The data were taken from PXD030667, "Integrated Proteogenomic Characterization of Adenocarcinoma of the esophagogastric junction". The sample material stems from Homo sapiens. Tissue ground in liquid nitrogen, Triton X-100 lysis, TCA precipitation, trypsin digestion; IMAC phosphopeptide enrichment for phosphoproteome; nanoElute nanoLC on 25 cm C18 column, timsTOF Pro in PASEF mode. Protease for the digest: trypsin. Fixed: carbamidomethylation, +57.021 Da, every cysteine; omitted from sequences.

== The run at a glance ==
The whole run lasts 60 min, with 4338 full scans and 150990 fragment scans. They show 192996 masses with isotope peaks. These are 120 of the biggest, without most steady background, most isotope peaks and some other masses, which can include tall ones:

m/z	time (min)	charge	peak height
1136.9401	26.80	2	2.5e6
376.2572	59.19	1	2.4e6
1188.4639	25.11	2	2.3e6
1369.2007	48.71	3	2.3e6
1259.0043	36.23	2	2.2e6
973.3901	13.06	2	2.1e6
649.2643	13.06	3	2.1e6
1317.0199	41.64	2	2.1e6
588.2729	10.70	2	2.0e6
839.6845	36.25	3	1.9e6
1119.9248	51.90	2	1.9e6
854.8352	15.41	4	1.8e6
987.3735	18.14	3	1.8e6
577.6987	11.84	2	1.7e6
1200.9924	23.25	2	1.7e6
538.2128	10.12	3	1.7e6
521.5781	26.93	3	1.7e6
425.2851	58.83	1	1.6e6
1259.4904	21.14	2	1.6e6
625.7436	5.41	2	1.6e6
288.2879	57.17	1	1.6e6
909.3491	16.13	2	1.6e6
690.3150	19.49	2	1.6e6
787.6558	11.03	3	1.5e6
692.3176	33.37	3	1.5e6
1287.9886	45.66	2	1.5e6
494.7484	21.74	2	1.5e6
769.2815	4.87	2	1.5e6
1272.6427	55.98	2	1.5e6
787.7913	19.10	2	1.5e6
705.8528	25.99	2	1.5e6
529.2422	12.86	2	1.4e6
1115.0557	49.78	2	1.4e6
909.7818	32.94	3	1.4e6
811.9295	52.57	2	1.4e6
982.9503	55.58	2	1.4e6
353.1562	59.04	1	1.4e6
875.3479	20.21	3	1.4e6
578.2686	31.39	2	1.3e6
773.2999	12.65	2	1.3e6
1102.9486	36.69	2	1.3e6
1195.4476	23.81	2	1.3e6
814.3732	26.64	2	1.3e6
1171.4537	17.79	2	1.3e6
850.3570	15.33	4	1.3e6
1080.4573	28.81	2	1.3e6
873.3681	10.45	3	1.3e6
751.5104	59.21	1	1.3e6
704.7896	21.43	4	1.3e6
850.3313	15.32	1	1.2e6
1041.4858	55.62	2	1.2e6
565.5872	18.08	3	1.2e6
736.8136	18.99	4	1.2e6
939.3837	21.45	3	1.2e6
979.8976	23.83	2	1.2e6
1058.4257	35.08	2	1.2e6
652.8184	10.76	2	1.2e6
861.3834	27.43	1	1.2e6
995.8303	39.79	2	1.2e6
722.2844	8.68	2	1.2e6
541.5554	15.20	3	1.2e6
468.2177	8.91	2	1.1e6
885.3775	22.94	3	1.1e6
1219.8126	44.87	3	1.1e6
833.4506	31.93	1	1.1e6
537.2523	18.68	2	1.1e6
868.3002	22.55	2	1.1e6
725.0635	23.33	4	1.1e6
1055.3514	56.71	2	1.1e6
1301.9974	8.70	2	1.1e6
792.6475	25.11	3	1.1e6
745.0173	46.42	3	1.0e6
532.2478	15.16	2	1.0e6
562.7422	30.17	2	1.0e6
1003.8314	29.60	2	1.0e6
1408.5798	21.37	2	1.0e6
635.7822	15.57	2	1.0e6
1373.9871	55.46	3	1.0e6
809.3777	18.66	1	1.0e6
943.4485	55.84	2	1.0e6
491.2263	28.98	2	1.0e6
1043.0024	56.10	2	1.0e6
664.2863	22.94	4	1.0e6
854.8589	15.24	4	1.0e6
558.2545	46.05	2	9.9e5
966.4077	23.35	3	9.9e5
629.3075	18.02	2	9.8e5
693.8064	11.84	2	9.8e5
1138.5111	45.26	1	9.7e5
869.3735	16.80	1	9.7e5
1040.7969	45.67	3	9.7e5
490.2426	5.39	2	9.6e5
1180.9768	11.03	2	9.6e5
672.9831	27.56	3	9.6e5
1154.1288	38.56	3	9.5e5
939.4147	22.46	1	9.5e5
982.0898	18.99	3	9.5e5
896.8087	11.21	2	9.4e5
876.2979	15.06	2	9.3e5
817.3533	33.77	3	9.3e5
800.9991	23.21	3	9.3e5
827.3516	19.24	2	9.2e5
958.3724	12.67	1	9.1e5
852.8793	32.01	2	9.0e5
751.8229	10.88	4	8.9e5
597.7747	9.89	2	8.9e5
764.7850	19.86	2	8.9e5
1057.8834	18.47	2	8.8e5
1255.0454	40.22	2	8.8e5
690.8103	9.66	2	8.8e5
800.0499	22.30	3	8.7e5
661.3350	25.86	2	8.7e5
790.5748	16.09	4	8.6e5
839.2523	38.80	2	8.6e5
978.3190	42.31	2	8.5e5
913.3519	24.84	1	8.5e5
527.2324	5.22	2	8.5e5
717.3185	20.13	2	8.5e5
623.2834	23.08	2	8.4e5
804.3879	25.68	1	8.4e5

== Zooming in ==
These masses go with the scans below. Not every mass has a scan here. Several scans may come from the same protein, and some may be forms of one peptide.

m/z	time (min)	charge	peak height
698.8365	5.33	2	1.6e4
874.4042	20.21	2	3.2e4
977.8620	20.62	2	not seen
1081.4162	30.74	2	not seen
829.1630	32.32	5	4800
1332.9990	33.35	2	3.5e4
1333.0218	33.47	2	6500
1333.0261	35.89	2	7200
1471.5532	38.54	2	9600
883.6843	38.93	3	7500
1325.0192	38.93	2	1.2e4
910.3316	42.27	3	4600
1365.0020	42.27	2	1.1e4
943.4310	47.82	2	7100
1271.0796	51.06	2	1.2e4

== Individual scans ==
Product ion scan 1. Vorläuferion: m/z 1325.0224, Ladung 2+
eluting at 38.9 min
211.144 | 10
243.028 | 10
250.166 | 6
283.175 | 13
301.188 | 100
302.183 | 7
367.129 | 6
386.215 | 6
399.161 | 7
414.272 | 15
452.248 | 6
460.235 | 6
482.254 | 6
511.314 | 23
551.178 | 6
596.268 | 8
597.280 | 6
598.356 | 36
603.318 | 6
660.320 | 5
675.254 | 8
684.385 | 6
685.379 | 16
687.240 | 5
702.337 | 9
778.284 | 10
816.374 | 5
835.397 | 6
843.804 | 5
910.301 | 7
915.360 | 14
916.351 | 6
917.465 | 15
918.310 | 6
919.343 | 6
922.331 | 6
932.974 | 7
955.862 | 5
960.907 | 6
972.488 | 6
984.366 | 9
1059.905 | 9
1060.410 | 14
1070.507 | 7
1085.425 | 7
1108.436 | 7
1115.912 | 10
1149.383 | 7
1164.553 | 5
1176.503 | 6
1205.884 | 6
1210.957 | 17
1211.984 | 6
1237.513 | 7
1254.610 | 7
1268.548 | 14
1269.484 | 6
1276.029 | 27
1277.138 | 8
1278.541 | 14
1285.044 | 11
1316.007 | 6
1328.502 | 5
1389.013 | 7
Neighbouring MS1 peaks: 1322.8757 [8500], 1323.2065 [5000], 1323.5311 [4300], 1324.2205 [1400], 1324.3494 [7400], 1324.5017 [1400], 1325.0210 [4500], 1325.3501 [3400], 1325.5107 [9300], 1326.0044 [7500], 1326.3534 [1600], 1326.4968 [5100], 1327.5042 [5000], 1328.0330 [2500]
First choice: LDSSEMDHS[Phospho]ENEDYTMSSPLPGK
Chance of being right: 75%
Could also be: LDSSEMDHSENEDY[Phospho]TMSSPLPGK (10%)
Source protein: Sister chromatid cohesion protein PDS5 homolog B (PDS5B, Q9NTI5)
Assigned peaks, taking the likeliest candidate: 301.188 y3, 414.272 y4, 598.356 y6, 685.379 y7, 917.465 y9, 1210.957 y21²⁺, 778.284 b7, 915.360 b8, 283.175 y3-H2O, 984.366 b9-H3PO4, 1276.029 precursor-H3PO4²⁺, 1316.007 precursor-H2O²⁺

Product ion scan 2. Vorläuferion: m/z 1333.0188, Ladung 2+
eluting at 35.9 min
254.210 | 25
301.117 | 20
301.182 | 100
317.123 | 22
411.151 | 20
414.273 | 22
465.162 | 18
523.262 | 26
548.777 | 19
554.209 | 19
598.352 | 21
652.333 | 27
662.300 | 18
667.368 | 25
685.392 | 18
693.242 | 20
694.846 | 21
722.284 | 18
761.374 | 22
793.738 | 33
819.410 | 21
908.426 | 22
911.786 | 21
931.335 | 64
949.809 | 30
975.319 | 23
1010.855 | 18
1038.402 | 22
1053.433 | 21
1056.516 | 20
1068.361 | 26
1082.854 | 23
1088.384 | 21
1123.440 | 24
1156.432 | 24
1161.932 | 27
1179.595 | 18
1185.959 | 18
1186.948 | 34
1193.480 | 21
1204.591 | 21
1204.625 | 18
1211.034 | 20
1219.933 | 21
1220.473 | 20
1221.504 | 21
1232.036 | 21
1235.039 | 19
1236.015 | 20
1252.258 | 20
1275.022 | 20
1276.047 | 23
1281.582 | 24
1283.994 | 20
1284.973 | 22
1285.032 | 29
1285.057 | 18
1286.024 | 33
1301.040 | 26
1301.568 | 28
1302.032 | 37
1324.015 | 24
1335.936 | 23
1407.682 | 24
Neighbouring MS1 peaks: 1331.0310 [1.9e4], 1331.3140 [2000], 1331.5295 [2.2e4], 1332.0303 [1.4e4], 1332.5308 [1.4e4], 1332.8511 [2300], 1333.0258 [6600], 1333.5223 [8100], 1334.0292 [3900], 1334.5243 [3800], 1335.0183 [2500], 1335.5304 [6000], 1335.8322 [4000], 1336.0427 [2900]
First choice: LDSSEM[Oxidation]DHSENEDYTMS[Phospho]SPLPGK
Chance of being right: 20%
Could also be: LDSSEM[Oxidation]DHS[Phospho]ENEDYTMSSPLPGK (15%); LDSSEM[Oxidation]DHSENEDY[Phospho]TMSSPLPGK (10%); LDSSEM[Oxidation]DHSENEDYT[Phospho]MSSPLPGK (10%)
Source protein: Sister chromatid cohesion protein PDS5 homolog B (PDS5B, Q9NTI5), if the peptide is right
Assigned peaks, taking the likeliest candidate: 301.182 y3, 414.273 y4, 598.352 y6, 931.335 b8, 667.368 y7-H3PO4, 1123.440 y19-NH3²⁺, 1324.015 precursor-H2O²⁺

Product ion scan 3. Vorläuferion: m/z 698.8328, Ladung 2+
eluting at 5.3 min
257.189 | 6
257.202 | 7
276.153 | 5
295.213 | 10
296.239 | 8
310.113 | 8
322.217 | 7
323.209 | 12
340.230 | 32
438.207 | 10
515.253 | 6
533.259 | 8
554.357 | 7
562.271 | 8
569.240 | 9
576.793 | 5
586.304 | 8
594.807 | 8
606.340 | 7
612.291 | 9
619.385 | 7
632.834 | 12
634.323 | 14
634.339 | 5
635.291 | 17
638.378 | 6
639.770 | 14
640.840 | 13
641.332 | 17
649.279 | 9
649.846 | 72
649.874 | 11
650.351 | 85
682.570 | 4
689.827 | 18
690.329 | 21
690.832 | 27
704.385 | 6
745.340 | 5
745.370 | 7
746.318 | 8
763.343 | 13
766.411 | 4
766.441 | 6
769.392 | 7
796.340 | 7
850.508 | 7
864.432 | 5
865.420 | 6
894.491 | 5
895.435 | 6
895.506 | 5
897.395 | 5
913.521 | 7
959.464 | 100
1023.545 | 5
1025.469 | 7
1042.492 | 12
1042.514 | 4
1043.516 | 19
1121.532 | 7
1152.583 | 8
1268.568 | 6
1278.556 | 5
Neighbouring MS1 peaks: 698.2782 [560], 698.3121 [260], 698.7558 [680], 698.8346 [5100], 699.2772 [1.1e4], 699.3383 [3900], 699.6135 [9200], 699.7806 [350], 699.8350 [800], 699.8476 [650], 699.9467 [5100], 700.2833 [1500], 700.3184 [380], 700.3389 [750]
First choice: KKT[Phospho]PVTEQEEK
Chance of being right: 99%
Source protein: Sister chromatid cohesion protein PDS5 homolog B (PDS5B, Q9NTI5)
Assigned peaks: 276.153 y2, 533.259 y4, 763.343 y6, 959.464 y8, 1268.568 y10, 257.202 b2, 438.207 b3, 634.339 b5, 864.432 b7, 1121.532 b9, 515.253 y4-H2O, 745.340 y6-H2O, 746.318 y6-NH3, 1042.514 y9-H3PO4, 340.230 b3-H3PO4, 766.441 b7-H3PO4, 894.491 b8-H3PO4, 1023.545 b9-H3PO4, 1152.583 b10-H3PO4, 576.793 b10-H3PO4²⁺, 606.340 a5, 649.846 precursor-H3PO4²⁺, 689.827 precursor-H2O²⁺, 690.329 precursor-NH3²⁺, 650.351 precursor-H3PO4²⁺+i, 690.832 precursor-NH3²⁺+i

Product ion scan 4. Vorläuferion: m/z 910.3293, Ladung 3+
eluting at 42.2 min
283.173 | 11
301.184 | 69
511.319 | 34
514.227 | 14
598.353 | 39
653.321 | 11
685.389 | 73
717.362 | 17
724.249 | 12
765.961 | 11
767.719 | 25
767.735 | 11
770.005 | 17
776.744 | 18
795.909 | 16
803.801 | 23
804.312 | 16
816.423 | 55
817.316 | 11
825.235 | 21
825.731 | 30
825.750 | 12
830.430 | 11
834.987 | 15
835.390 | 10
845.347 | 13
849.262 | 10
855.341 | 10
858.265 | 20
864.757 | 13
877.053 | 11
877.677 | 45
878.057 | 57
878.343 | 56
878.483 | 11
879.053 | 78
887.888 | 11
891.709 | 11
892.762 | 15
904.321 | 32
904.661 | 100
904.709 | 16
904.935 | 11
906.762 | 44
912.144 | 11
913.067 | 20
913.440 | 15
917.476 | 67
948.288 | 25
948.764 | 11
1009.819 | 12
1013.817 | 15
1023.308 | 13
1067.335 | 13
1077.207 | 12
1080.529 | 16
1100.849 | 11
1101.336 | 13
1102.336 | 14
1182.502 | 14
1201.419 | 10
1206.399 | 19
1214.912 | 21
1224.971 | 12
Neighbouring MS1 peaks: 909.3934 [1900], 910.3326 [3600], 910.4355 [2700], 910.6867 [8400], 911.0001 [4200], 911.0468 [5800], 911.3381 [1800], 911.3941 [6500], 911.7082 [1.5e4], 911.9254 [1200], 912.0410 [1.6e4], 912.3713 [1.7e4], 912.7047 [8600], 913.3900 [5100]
First choice: LDSS[Phospho]EMDHS[Phospho]ENEDYTMSSPLPGK
Chance of being right: 40%
Could also be: LDS[Phospho]SEMDHS[Phospho]ENEDYTMSSPLPGK (25%); LDS[Phospho]S[Phospho]EMDHSENEDYTMSSPLPGK (25%)
Source protein: Sister chromatid cohesion protein PDS5 homolog B (PDS5B, Q9NTI5)
Assigned peaks, taking the likeliest candidate: 301.184 y3, 511.319 y5, 598.353 y6, 685.389 y7, 816.423 y8, 917.476 y9, 1080.529 y10, 858.265 b7, 767.719 b12²⁺, 825.235 b13²⁺, 906.762 b14²⁺, 1214.912 b20²⁺, 283.173 y3-H2O, 948.288 b15-H2O²⁺, 948.764 b15-NH3²⁺, 1013.817 b16-H2O²⁺, 1100.849 b18-H2O²⁺, 1101.336 b18-NH3²⁺, 1206.399 b20-NH3²⁺, 877.677 precursor-H3PO4³⁺, 904.321 precursor-H2O³⁺, 904.661 precursor-NH3³⁺, 825.731 b13²⁺+i

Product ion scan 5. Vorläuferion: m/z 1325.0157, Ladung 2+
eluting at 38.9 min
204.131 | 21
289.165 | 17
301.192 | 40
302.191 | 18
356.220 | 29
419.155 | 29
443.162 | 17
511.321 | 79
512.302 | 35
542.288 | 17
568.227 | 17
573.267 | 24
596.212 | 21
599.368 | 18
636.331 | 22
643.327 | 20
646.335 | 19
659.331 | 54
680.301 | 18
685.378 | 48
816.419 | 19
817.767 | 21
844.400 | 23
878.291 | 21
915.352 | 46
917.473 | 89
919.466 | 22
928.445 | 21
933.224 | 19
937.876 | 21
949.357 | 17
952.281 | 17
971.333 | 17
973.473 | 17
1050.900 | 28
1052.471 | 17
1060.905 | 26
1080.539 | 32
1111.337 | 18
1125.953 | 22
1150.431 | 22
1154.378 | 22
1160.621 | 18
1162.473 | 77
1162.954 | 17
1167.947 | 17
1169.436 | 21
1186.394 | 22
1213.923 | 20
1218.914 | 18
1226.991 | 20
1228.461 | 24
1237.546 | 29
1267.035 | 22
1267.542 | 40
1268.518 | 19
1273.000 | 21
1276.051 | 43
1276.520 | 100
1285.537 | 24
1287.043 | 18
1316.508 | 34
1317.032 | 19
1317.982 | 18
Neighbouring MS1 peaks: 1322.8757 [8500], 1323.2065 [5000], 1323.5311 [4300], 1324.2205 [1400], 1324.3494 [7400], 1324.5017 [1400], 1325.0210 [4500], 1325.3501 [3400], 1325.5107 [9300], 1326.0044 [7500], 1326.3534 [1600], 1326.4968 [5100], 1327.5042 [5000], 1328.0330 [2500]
First choice: LDSSEMDHS[Phospho]ENEDYTMSSPLPGK
Chance of being right: 85%
Source protein: Sister chromatid cohesion protein PDS5 homolog B (PDS5B, Q9NTI5)
Assigned peaks: 204.131 y2, 301.192 y3, 511.321 y5, 685.378 y7, 816.419 y8, 917.473 y9, 1080.539 y10, 915.352 b8, 1050.900 y18-NH3²⁺, 1125.953 b20-H3PO4²⁺, 1276.051 precursor-H3PO4²⁺, 1316.508 precursor-NH3²⁺

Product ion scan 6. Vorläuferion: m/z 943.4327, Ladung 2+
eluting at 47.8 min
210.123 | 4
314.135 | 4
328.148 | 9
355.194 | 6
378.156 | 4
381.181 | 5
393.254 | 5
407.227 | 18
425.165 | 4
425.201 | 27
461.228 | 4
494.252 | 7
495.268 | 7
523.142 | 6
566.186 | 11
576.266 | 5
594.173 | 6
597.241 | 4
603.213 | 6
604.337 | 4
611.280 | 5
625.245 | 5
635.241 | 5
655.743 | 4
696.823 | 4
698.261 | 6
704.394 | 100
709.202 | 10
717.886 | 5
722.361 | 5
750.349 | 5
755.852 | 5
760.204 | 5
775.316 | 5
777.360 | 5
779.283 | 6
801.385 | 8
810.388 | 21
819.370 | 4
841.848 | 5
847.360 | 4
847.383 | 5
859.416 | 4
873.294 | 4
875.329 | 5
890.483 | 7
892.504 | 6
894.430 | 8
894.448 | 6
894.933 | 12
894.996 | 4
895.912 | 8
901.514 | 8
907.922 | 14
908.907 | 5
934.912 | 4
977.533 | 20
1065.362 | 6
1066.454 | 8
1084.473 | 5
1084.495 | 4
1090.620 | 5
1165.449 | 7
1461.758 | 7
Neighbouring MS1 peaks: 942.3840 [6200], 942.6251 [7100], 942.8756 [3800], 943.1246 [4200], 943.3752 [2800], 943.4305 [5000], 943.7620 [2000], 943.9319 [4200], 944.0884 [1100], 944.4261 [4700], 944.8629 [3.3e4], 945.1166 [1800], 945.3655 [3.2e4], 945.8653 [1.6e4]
First choice: APS[Phospho]EEDSLSSVPISPYK
Chance of being right: 75%
Could also be: APSEEDS[Phospho]LSSVPISPYK (20%)
Source protein: Small ribosomal subunit protein mS40 (MRPS18B, Q9Y676)
Assigned peaks, taking the likeliest candidate: 407.227 y3, 494.252 y4, 704.394 y6, 890.483 y8, 977.533 y9, 1090.620 y10, 907.922 y16²⁺, 594.173 b5, 709.202 b6, 810.388 y15-H3PO4²⁺, 698.261 b7-H3PO4, 1065.362 b10-H2O, 1084.473 b11-H3PO4, 566.186 a5, 894.430 precursor-H3PO4²⁺, 934.912 precursor-NH3²⁺, 523.142 internal PS[Phospho]EE, 894.933 precursor-H3PO4²⁺+i

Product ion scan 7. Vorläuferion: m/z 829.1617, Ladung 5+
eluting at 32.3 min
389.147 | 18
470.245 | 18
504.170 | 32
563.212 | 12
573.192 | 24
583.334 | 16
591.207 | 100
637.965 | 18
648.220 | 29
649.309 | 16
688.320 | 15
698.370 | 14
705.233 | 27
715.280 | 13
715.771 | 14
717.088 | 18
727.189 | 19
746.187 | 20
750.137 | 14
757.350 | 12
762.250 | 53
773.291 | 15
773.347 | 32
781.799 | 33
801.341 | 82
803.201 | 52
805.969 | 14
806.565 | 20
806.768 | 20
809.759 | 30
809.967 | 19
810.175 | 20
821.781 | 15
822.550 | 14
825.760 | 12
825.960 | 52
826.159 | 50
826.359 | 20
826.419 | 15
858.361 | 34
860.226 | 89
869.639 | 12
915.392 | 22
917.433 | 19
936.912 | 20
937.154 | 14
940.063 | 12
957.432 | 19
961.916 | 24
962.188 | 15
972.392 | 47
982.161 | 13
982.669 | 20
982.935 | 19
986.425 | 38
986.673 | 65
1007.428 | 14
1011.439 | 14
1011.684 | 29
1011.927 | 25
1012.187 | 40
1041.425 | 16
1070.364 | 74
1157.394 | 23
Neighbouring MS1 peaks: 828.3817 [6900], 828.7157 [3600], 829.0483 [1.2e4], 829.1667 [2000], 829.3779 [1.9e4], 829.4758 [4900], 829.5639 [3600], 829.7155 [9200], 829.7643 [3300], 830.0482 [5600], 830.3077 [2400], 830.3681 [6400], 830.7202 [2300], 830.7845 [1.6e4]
First choice: VTVS[Phospho]SDHEEVDNPEEKPEEEKEEVIDDQENLAHSR
Chance of being right: 25%
Could also be: VTVSS[Phospho]DHEEVDNPEEKPEEEKEEVIDDQENLAHSR (20%); VT[Phospho]VSSDHEEVDNPEEKPEEEKEEVIDDQENLAHSR (10%)
Source protein: Histone-lysine N-methyltransferase SETD5 (SETD5, Q9C0A6), if the peptide is right
Assigned peaks, taking the likeliest candidate: 470.245 y4, 583.334 y5, 826.419 y7, 649.309 y11²⁺, 637.965 y16³⁺, 917.433 y23³⁺, 825.760 precursor-NH3⁵⁺, 825.960 precursor-NH3⁵⁺+i, 826.159 precursor-NH3⁵⁺+2i, 826.359 precursor-NH3⁵⁺+3i

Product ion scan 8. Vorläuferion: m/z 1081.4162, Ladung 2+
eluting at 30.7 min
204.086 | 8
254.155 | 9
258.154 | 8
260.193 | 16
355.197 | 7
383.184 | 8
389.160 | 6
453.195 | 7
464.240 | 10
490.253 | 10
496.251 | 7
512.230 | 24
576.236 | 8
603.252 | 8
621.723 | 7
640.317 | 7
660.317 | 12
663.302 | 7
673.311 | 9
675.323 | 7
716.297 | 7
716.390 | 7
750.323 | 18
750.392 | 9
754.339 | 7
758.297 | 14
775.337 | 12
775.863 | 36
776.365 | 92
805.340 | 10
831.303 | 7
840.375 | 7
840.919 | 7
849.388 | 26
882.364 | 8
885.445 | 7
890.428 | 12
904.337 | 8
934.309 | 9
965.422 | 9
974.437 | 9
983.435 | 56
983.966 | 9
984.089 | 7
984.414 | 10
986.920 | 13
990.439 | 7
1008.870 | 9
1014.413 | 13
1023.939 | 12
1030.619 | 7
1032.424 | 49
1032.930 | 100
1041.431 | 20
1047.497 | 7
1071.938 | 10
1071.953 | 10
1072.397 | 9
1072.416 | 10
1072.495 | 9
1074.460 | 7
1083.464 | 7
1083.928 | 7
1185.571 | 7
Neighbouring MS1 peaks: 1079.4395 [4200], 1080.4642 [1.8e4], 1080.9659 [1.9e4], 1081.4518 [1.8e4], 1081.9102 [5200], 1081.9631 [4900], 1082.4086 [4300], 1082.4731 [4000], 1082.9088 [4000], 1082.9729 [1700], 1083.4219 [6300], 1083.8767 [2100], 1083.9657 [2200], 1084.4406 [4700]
First choice: KSDSSSASVCS[Phospho]IDS[Phospho]TDDLK
Chance of being right: 65%
Could also be: KSDSSSASVCS[Phospho]IDST[Phospho]DDLK (25%)
Source protein: PWWP domain-containing protein 2A (PWWP2A, Q96N64)
Assigned peaks, taking the likeliest candidate: 260.193 y2, 490.253 y4, 758.297 y6, 663.302 b7, 750.323 b8, 849.388 b9, 660.317 y6-H3PO4, 775.337 y7-H3PO4, 1008.870 y18-NH3²⁺, 1032.424 precursor-H3PO4²⁺, 1072.416 precursor-H2O²⁺, 1032.930 precursor-H3PO4²⁺+i

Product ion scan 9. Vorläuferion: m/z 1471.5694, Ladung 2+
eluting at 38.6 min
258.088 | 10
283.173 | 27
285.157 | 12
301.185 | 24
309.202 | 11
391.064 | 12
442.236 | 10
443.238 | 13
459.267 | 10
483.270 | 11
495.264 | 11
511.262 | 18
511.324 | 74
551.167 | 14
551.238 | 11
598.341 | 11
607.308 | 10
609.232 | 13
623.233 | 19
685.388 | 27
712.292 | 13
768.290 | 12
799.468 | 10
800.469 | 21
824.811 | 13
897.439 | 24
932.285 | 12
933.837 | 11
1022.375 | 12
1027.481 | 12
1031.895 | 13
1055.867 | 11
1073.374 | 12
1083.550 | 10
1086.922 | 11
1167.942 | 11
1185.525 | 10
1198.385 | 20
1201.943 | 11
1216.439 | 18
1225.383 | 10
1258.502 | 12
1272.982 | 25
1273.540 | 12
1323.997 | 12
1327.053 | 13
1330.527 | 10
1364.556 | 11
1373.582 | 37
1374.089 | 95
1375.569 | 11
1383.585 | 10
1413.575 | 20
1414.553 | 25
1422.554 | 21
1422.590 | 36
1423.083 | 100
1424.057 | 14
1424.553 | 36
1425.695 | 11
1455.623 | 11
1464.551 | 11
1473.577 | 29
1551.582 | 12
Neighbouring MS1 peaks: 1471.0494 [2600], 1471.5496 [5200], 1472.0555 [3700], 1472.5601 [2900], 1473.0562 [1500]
First choice: GRLDS[Phospho]SEMDHSENEDY[Phospho]TMSSPLPGK
Chance of being right: 20%
Could also be: GRLDS[Phospho]SEMDHS[Phospho]ENEDYTMSSPLPGK (15%); GRLDSSEMDHS[Phospho]ENEDY[Phospho]TMSSPLPGK (10%)
Source protein: Sister chromatid cohesion protein PDS5 homolog B (PDS5B, Q9NTI5), if the peptide is right
Assigned peaks, taking the likeliest candidate: 301.185 y3, 511.324 y5, 598.341 y6, 685.388 y7, 442.236 b4, 609.232 b5, 283.173 y3-H2O, 1258.502 y11-NH3, 1201.943 y21-H3PO4²⁺, 309.202 b3-H2O, 511.262 b5-H3PO4, 1422.590 precursor-H3PO4²⁺, 1423.083 precursor-H3PO4²⁺+i

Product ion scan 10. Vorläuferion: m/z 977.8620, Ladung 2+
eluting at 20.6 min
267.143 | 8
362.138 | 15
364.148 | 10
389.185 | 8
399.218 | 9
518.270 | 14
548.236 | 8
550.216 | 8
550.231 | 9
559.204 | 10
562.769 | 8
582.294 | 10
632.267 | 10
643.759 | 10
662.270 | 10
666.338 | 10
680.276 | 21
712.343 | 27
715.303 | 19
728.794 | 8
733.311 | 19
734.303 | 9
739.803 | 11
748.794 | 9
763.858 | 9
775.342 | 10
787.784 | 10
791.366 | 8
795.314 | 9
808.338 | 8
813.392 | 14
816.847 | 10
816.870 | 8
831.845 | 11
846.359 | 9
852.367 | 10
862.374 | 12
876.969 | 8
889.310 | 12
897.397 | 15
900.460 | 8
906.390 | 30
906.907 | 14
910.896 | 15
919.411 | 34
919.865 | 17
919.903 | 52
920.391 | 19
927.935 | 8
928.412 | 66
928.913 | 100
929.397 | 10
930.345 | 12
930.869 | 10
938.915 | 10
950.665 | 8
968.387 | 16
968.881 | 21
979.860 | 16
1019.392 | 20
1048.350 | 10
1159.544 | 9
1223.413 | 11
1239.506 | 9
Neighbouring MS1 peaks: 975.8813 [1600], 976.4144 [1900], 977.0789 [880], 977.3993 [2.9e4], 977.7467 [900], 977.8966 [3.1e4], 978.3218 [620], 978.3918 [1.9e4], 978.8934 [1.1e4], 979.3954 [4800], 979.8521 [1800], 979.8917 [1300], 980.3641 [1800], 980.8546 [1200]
First choice: METVSNASS[Phospho]SSNPSS[Phospho]PGR
Chance of being right: 30%
Could also be: METVSNASSS[Phospho]SNPSS[Phospho]PGR (15%); METVSNAS[Phospho]SSSNPSS[Phospho]PGR (15%); METVSNASSSS[Phospho]NPSS[Phospho]PGR (10%)
Source protein: Sister chromatid cohesion protein PDS5 homolog B (PDS5B, Q9NTI5), if the peptide is right
Assigned peaks, taking the likeliest candidate: 680.276 y6, 968.387 y9, 362.138 b3, 548.236 b5, 662.270 b6, 733.311 b7, 582.294 y6-H3PO4, 715.303 b7-H2O

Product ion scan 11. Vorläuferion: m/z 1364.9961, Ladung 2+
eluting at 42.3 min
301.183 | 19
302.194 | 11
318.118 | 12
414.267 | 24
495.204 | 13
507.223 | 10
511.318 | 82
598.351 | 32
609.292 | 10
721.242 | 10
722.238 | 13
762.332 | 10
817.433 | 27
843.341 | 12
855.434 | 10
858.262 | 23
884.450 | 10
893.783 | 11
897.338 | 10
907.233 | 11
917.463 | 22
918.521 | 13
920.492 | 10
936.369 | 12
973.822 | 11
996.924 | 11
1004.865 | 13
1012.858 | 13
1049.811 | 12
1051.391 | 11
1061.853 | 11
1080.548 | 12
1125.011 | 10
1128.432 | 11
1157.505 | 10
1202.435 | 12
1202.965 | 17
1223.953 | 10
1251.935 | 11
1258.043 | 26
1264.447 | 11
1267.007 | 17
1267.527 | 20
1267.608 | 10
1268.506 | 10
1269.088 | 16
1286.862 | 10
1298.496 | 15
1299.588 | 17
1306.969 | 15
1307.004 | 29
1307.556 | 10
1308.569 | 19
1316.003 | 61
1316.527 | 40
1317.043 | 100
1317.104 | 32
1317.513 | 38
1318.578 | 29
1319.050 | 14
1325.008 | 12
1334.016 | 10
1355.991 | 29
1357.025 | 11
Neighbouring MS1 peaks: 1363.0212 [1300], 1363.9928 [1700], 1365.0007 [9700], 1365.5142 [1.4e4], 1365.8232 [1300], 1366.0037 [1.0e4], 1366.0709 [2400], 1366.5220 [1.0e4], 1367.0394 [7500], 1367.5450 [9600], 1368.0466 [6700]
First choice: LDS[Phospho]SEMDHS[Phospho]ENEDYTMSSPLPGK
Chance of being right: 30%
Could also be: LDSS[Phospho]EMDHS[Phospho]ENEDYTMSSPLPGK (30%); LDSS[Phospho]EMDHSENEDY[Phospho]TMSSPLPGK (10%); LDS[Phospho]SEMDHSENEDY[Phospho]TMSSPLPGK (10%)
Source protein: Sister chromatid cohesion protein PDS5 homolog B (PDS5B, Q9NTI5)
Assigned peaks, taking the likeliest candidate: 301.183 y3, 414.267 y4, 511.318 y5, 598.351 y6, 917.463 y9, 936.369 y16²⁺, 858.262 b7, 1307.556 y12-NH3, 897.338 b8-H3PO4, 973.822 b16-H3PO4²⁺, 1316.003 precursor-H3PO4²⁺, 1355.991 precursor-H2O²⁺

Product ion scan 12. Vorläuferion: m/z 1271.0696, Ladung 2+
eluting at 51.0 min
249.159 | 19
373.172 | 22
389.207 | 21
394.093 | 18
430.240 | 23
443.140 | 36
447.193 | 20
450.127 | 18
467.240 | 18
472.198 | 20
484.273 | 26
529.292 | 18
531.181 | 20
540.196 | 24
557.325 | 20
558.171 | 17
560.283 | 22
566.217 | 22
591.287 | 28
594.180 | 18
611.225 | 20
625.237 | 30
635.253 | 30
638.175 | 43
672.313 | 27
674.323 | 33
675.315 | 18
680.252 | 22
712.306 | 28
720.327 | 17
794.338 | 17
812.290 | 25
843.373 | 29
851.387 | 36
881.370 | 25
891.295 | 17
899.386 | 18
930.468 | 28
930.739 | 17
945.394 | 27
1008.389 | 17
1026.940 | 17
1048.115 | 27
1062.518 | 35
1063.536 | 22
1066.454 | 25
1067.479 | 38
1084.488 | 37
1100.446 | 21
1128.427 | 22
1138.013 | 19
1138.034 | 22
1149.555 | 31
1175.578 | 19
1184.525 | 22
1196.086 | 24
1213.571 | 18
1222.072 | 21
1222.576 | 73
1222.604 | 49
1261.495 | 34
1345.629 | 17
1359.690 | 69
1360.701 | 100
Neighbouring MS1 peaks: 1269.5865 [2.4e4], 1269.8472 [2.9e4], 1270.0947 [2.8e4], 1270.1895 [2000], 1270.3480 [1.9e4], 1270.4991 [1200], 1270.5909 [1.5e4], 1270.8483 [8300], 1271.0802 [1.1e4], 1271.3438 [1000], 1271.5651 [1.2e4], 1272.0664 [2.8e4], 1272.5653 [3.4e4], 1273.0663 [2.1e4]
First choice: APS[Phospho]EEDSLSSVPISPYKDEPWK
Chance of being right: 70%
Could also be: APSEEDSLSS[Phospho]VPISPYKDEPWK (5%); APSEEDSLS[Phospho]SVPISPYKDEPWK (5%); APSEEDS[Phospho]LSSVPISPYKDEPWK (5%)
Source protein: Small ribosomal subunit protein mS40 (MRPS18B, Q9Y676)
Assigned peaks, taking the likeliest candidate: 430.240 y3, 674.323 y5, 1062.518 y8, 1149.555 y9, 1359.690 y11, 594.180 b5, 1138.034 y20-H3PO4²⁺, 611.225 b6-H3PO4, 1084.488 b11-H3PO4, 1261.495 b12-H2O, 1222.072 precursor-H3PO4²⁺, 373.172 internal KDE, 1360.701 y11+i

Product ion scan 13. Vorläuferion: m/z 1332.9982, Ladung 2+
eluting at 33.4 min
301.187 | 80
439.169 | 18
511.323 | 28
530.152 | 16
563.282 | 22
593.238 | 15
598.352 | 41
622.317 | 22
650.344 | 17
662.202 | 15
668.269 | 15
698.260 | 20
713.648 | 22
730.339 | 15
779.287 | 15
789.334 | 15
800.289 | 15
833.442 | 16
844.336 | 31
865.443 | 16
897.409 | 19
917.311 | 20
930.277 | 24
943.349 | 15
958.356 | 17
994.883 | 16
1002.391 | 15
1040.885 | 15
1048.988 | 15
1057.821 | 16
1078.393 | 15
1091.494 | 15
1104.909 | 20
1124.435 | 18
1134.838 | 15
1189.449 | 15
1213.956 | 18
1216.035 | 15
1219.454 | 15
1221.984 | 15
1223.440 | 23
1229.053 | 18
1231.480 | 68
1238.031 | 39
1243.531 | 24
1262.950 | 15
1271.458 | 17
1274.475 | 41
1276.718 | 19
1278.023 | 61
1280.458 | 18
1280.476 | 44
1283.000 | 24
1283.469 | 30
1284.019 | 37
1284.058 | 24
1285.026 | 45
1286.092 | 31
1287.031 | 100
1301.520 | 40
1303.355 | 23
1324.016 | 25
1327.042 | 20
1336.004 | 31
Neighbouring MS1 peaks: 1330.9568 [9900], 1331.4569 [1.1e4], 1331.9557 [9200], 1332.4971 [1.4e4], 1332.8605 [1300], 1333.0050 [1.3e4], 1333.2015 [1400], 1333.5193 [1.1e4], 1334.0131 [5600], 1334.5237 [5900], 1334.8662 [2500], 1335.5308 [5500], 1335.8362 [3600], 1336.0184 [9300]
First choice: LDSSEMDHSENEDYTM[Oxidation]S[Phospho]SPLPGK
Chance of being right: 25%
Could also be: LDSSEMDHSENEDY[Phospho]TM[Oxidation]SSPLPGK (10%); LDSSEMDHS[Phospho]ENEDYTM[Oxidation]SSPLPGK (10%); LDSSEMDHSENEDYT[Phospho]M[Oxidation]SSPLPGK (5%)
Source protein: Sister chromatid cohesion protein PDS5 homolog B (PDS5B, Q9NTI5), if the peptide is right
Assigned peaks, taking the likeliest candidate: 301.187 y3, 511.323 y5, 598.352 y6, 1002.391 b9, 1231.480 b21²⁺, 1284.019 precursor-H3PO4²⁺, 1324.016 precursor-H2O²⁺

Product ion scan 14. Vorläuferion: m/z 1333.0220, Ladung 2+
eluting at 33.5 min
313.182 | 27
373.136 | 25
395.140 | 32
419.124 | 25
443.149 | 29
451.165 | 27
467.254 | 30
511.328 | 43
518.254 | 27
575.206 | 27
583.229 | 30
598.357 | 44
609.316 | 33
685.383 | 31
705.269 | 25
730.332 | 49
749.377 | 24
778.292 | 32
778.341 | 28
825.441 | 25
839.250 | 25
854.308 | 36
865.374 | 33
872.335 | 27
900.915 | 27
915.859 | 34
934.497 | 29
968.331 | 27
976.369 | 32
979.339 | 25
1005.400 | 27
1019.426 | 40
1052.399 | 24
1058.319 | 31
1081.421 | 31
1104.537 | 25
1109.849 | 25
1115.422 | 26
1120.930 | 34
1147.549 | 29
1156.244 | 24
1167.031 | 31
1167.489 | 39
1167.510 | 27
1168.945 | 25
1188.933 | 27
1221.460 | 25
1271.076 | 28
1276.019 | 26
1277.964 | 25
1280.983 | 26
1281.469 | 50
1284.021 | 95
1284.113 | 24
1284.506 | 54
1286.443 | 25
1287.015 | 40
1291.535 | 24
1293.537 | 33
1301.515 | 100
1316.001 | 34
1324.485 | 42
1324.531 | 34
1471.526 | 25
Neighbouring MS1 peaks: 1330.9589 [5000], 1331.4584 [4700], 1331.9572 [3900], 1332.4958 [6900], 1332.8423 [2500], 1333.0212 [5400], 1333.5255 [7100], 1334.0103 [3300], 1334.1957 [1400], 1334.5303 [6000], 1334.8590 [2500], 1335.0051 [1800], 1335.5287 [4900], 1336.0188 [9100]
First choice: LDSSEMDHS[Phospho]ENEDYTM[Oxidation]SSPLPGK
Chance of being right: 35%
Could also be: LDSSEMDHSENEDY[Phospho]TM[Oxidation]SSPLPGK (10%)
Source protein: Sister chromatid cohesion protein PDS5 homolog B (PDS5B, Q9NTI5), if the peptide is right
Assigned peaks, taking the likeliest candidate: 511.328 y5, 598.357 y6, 685.383 y7, 778.292 b7, 1471.526 b13-H3PO4, 1284.021 precursor-H3PO4²⁺, 1324.485 precursor-NH3²⁺

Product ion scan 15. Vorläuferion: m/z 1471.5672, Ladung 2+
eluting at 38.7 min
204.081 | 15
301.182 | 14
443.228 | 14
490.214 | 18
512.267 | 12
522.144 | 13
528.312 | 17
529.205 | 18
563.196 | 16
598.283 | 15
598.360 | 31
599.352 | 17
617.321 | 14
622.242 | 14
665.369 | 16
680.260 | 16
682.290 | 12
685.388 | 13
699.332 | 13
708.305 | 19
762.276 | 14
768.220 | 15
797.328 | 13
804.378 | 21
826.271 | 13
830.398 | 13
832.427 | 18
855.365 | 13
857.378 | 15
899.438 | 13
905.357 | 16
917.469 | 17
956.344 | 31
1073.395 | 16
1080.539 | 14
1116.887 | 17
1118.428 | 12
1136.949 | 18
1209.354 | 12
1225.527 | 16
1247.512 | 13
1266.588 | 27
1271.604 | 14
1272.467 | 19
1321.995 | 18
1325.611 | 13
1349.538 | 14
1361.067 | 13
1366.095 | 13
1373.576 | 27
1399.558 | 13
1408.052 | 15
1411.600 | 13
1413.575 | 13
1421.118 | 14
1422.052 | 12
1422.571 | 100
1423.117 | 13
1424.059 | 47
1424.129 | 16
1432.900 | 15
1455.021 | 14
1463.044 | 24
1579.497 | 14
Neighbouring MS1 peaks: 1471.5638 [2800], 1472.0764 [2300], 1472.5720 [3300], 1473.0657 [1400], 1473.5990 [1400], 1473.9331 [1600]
First choice: GRLDS[Phospho]SEMDHS[Phospho]ENEDYTMSSPLPGK
Chance of being right: 40%
Could also be: GRLDSS[Phospho]EMDHS[Phospho]ENEDYTMSSPLPGK (35%); GRLDS[Phospho]S[Phospho]EMDHSENEDYTMSSPLPGK (10%)
Source protein: Sister chromatid cohesion protein PDS5 homolog B (PDS5B, Q9NTI5)
Assigned peaks, taking the likeliest candidate: 301.182 y3, 598.360 y6, 685.388 y7, 917.469 y9, 1080.539 y10, 956.344 b8, 598.283 b6-H3PO4, 1272.467 b22-H3PO4²⁺, 1349.538 b24-H3PO4²⁺, 1422.571 precursor-H3PO4²⁺, 1463.044 precursor-NH3²⁺

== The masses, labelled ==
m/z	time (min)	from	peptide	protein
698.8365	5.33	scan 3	KKT[Phospho]PVTEQEEK	PDS5B
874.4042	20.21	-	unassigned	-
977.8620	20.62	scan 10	METVSNASS[Phospho]SSNPSS[Phospho]PGR (only a guess)	PDS5B, if the peptide is right
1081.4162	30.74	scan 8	KSDSSSASVCS[Phospho]IDS[Phospho]TDDLK (site uncertain)	PWWP2A
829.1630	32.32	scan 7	VTVS[Phospho]SDHEEVDNPEEKPEEEKEEVIDDQENLAHSR (only a guess)	SETD5, if the peptide is right
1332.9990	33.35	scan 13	LDSSEMDHSENEDYTM[Oxidation]S[Phospho]SPLPGK (only a guess)	PDS5B, if the peptide is right
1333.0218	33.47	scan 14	LDSSEMDHS[Phospho]ENEDYTM[Oxidation]SSPLPGK (only a guess)	PDS5B, if the peptide is right
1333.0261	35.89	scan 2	LDSSEM[Oxidation]DHSENEDYTMS[Phospho]SPLPGK (only a guess)	PDS5B, if the peptide is right
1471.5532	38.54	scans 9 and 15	GRLDS[Phospho]SEMDHS[Phospho]ENEDYTMSSPLPGK (site uncertain)	PDS5B
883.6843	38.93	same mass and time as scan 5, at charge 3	LDSSEMDHS[Phospho]ENEDYTMSSPLPGK	PDS5B
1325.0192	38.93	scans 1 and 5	LDSSEMDHS[Phospho]ENEDYTMSSPLPGK	PDS5B
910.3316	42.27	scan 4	LDSS[Phospho]EMDHS[Phospho]ENEDYTMSSPLPGK (site uncertain)	PDS5B
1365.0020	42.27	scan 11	LDS[Phospho]SEMDHS[Phospho]ENEDYTMSSPLPGK (site uncertain)	PDS5B
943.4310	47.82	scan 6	APS[Phospho]EEDSLSSVPISPYK (site uncertain)	MRPS18B
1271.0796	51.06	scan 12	APS[Phospho]EEDSLSSVPISPYKDEPWK (site uncertain)	MRPS18B

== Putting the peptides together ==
- Scans 1, 3, 4, 5, 11 and 15: 3 peptides of Sister chromatid cohesion protein PDS5 homolog B (PDS5B, Q9NTI5). These scans cover residues 1172-1196 and 1218-1228 of its 1447 residues. Scans 2, 9, 10, 13 and 14 may belong here too.
- Scans 6 and 12: 2 peptides of Small ribosomal subunit protein mS40 (MRPS18B, Q9Y676). These scans cover residues 36-57 of its 258 residues.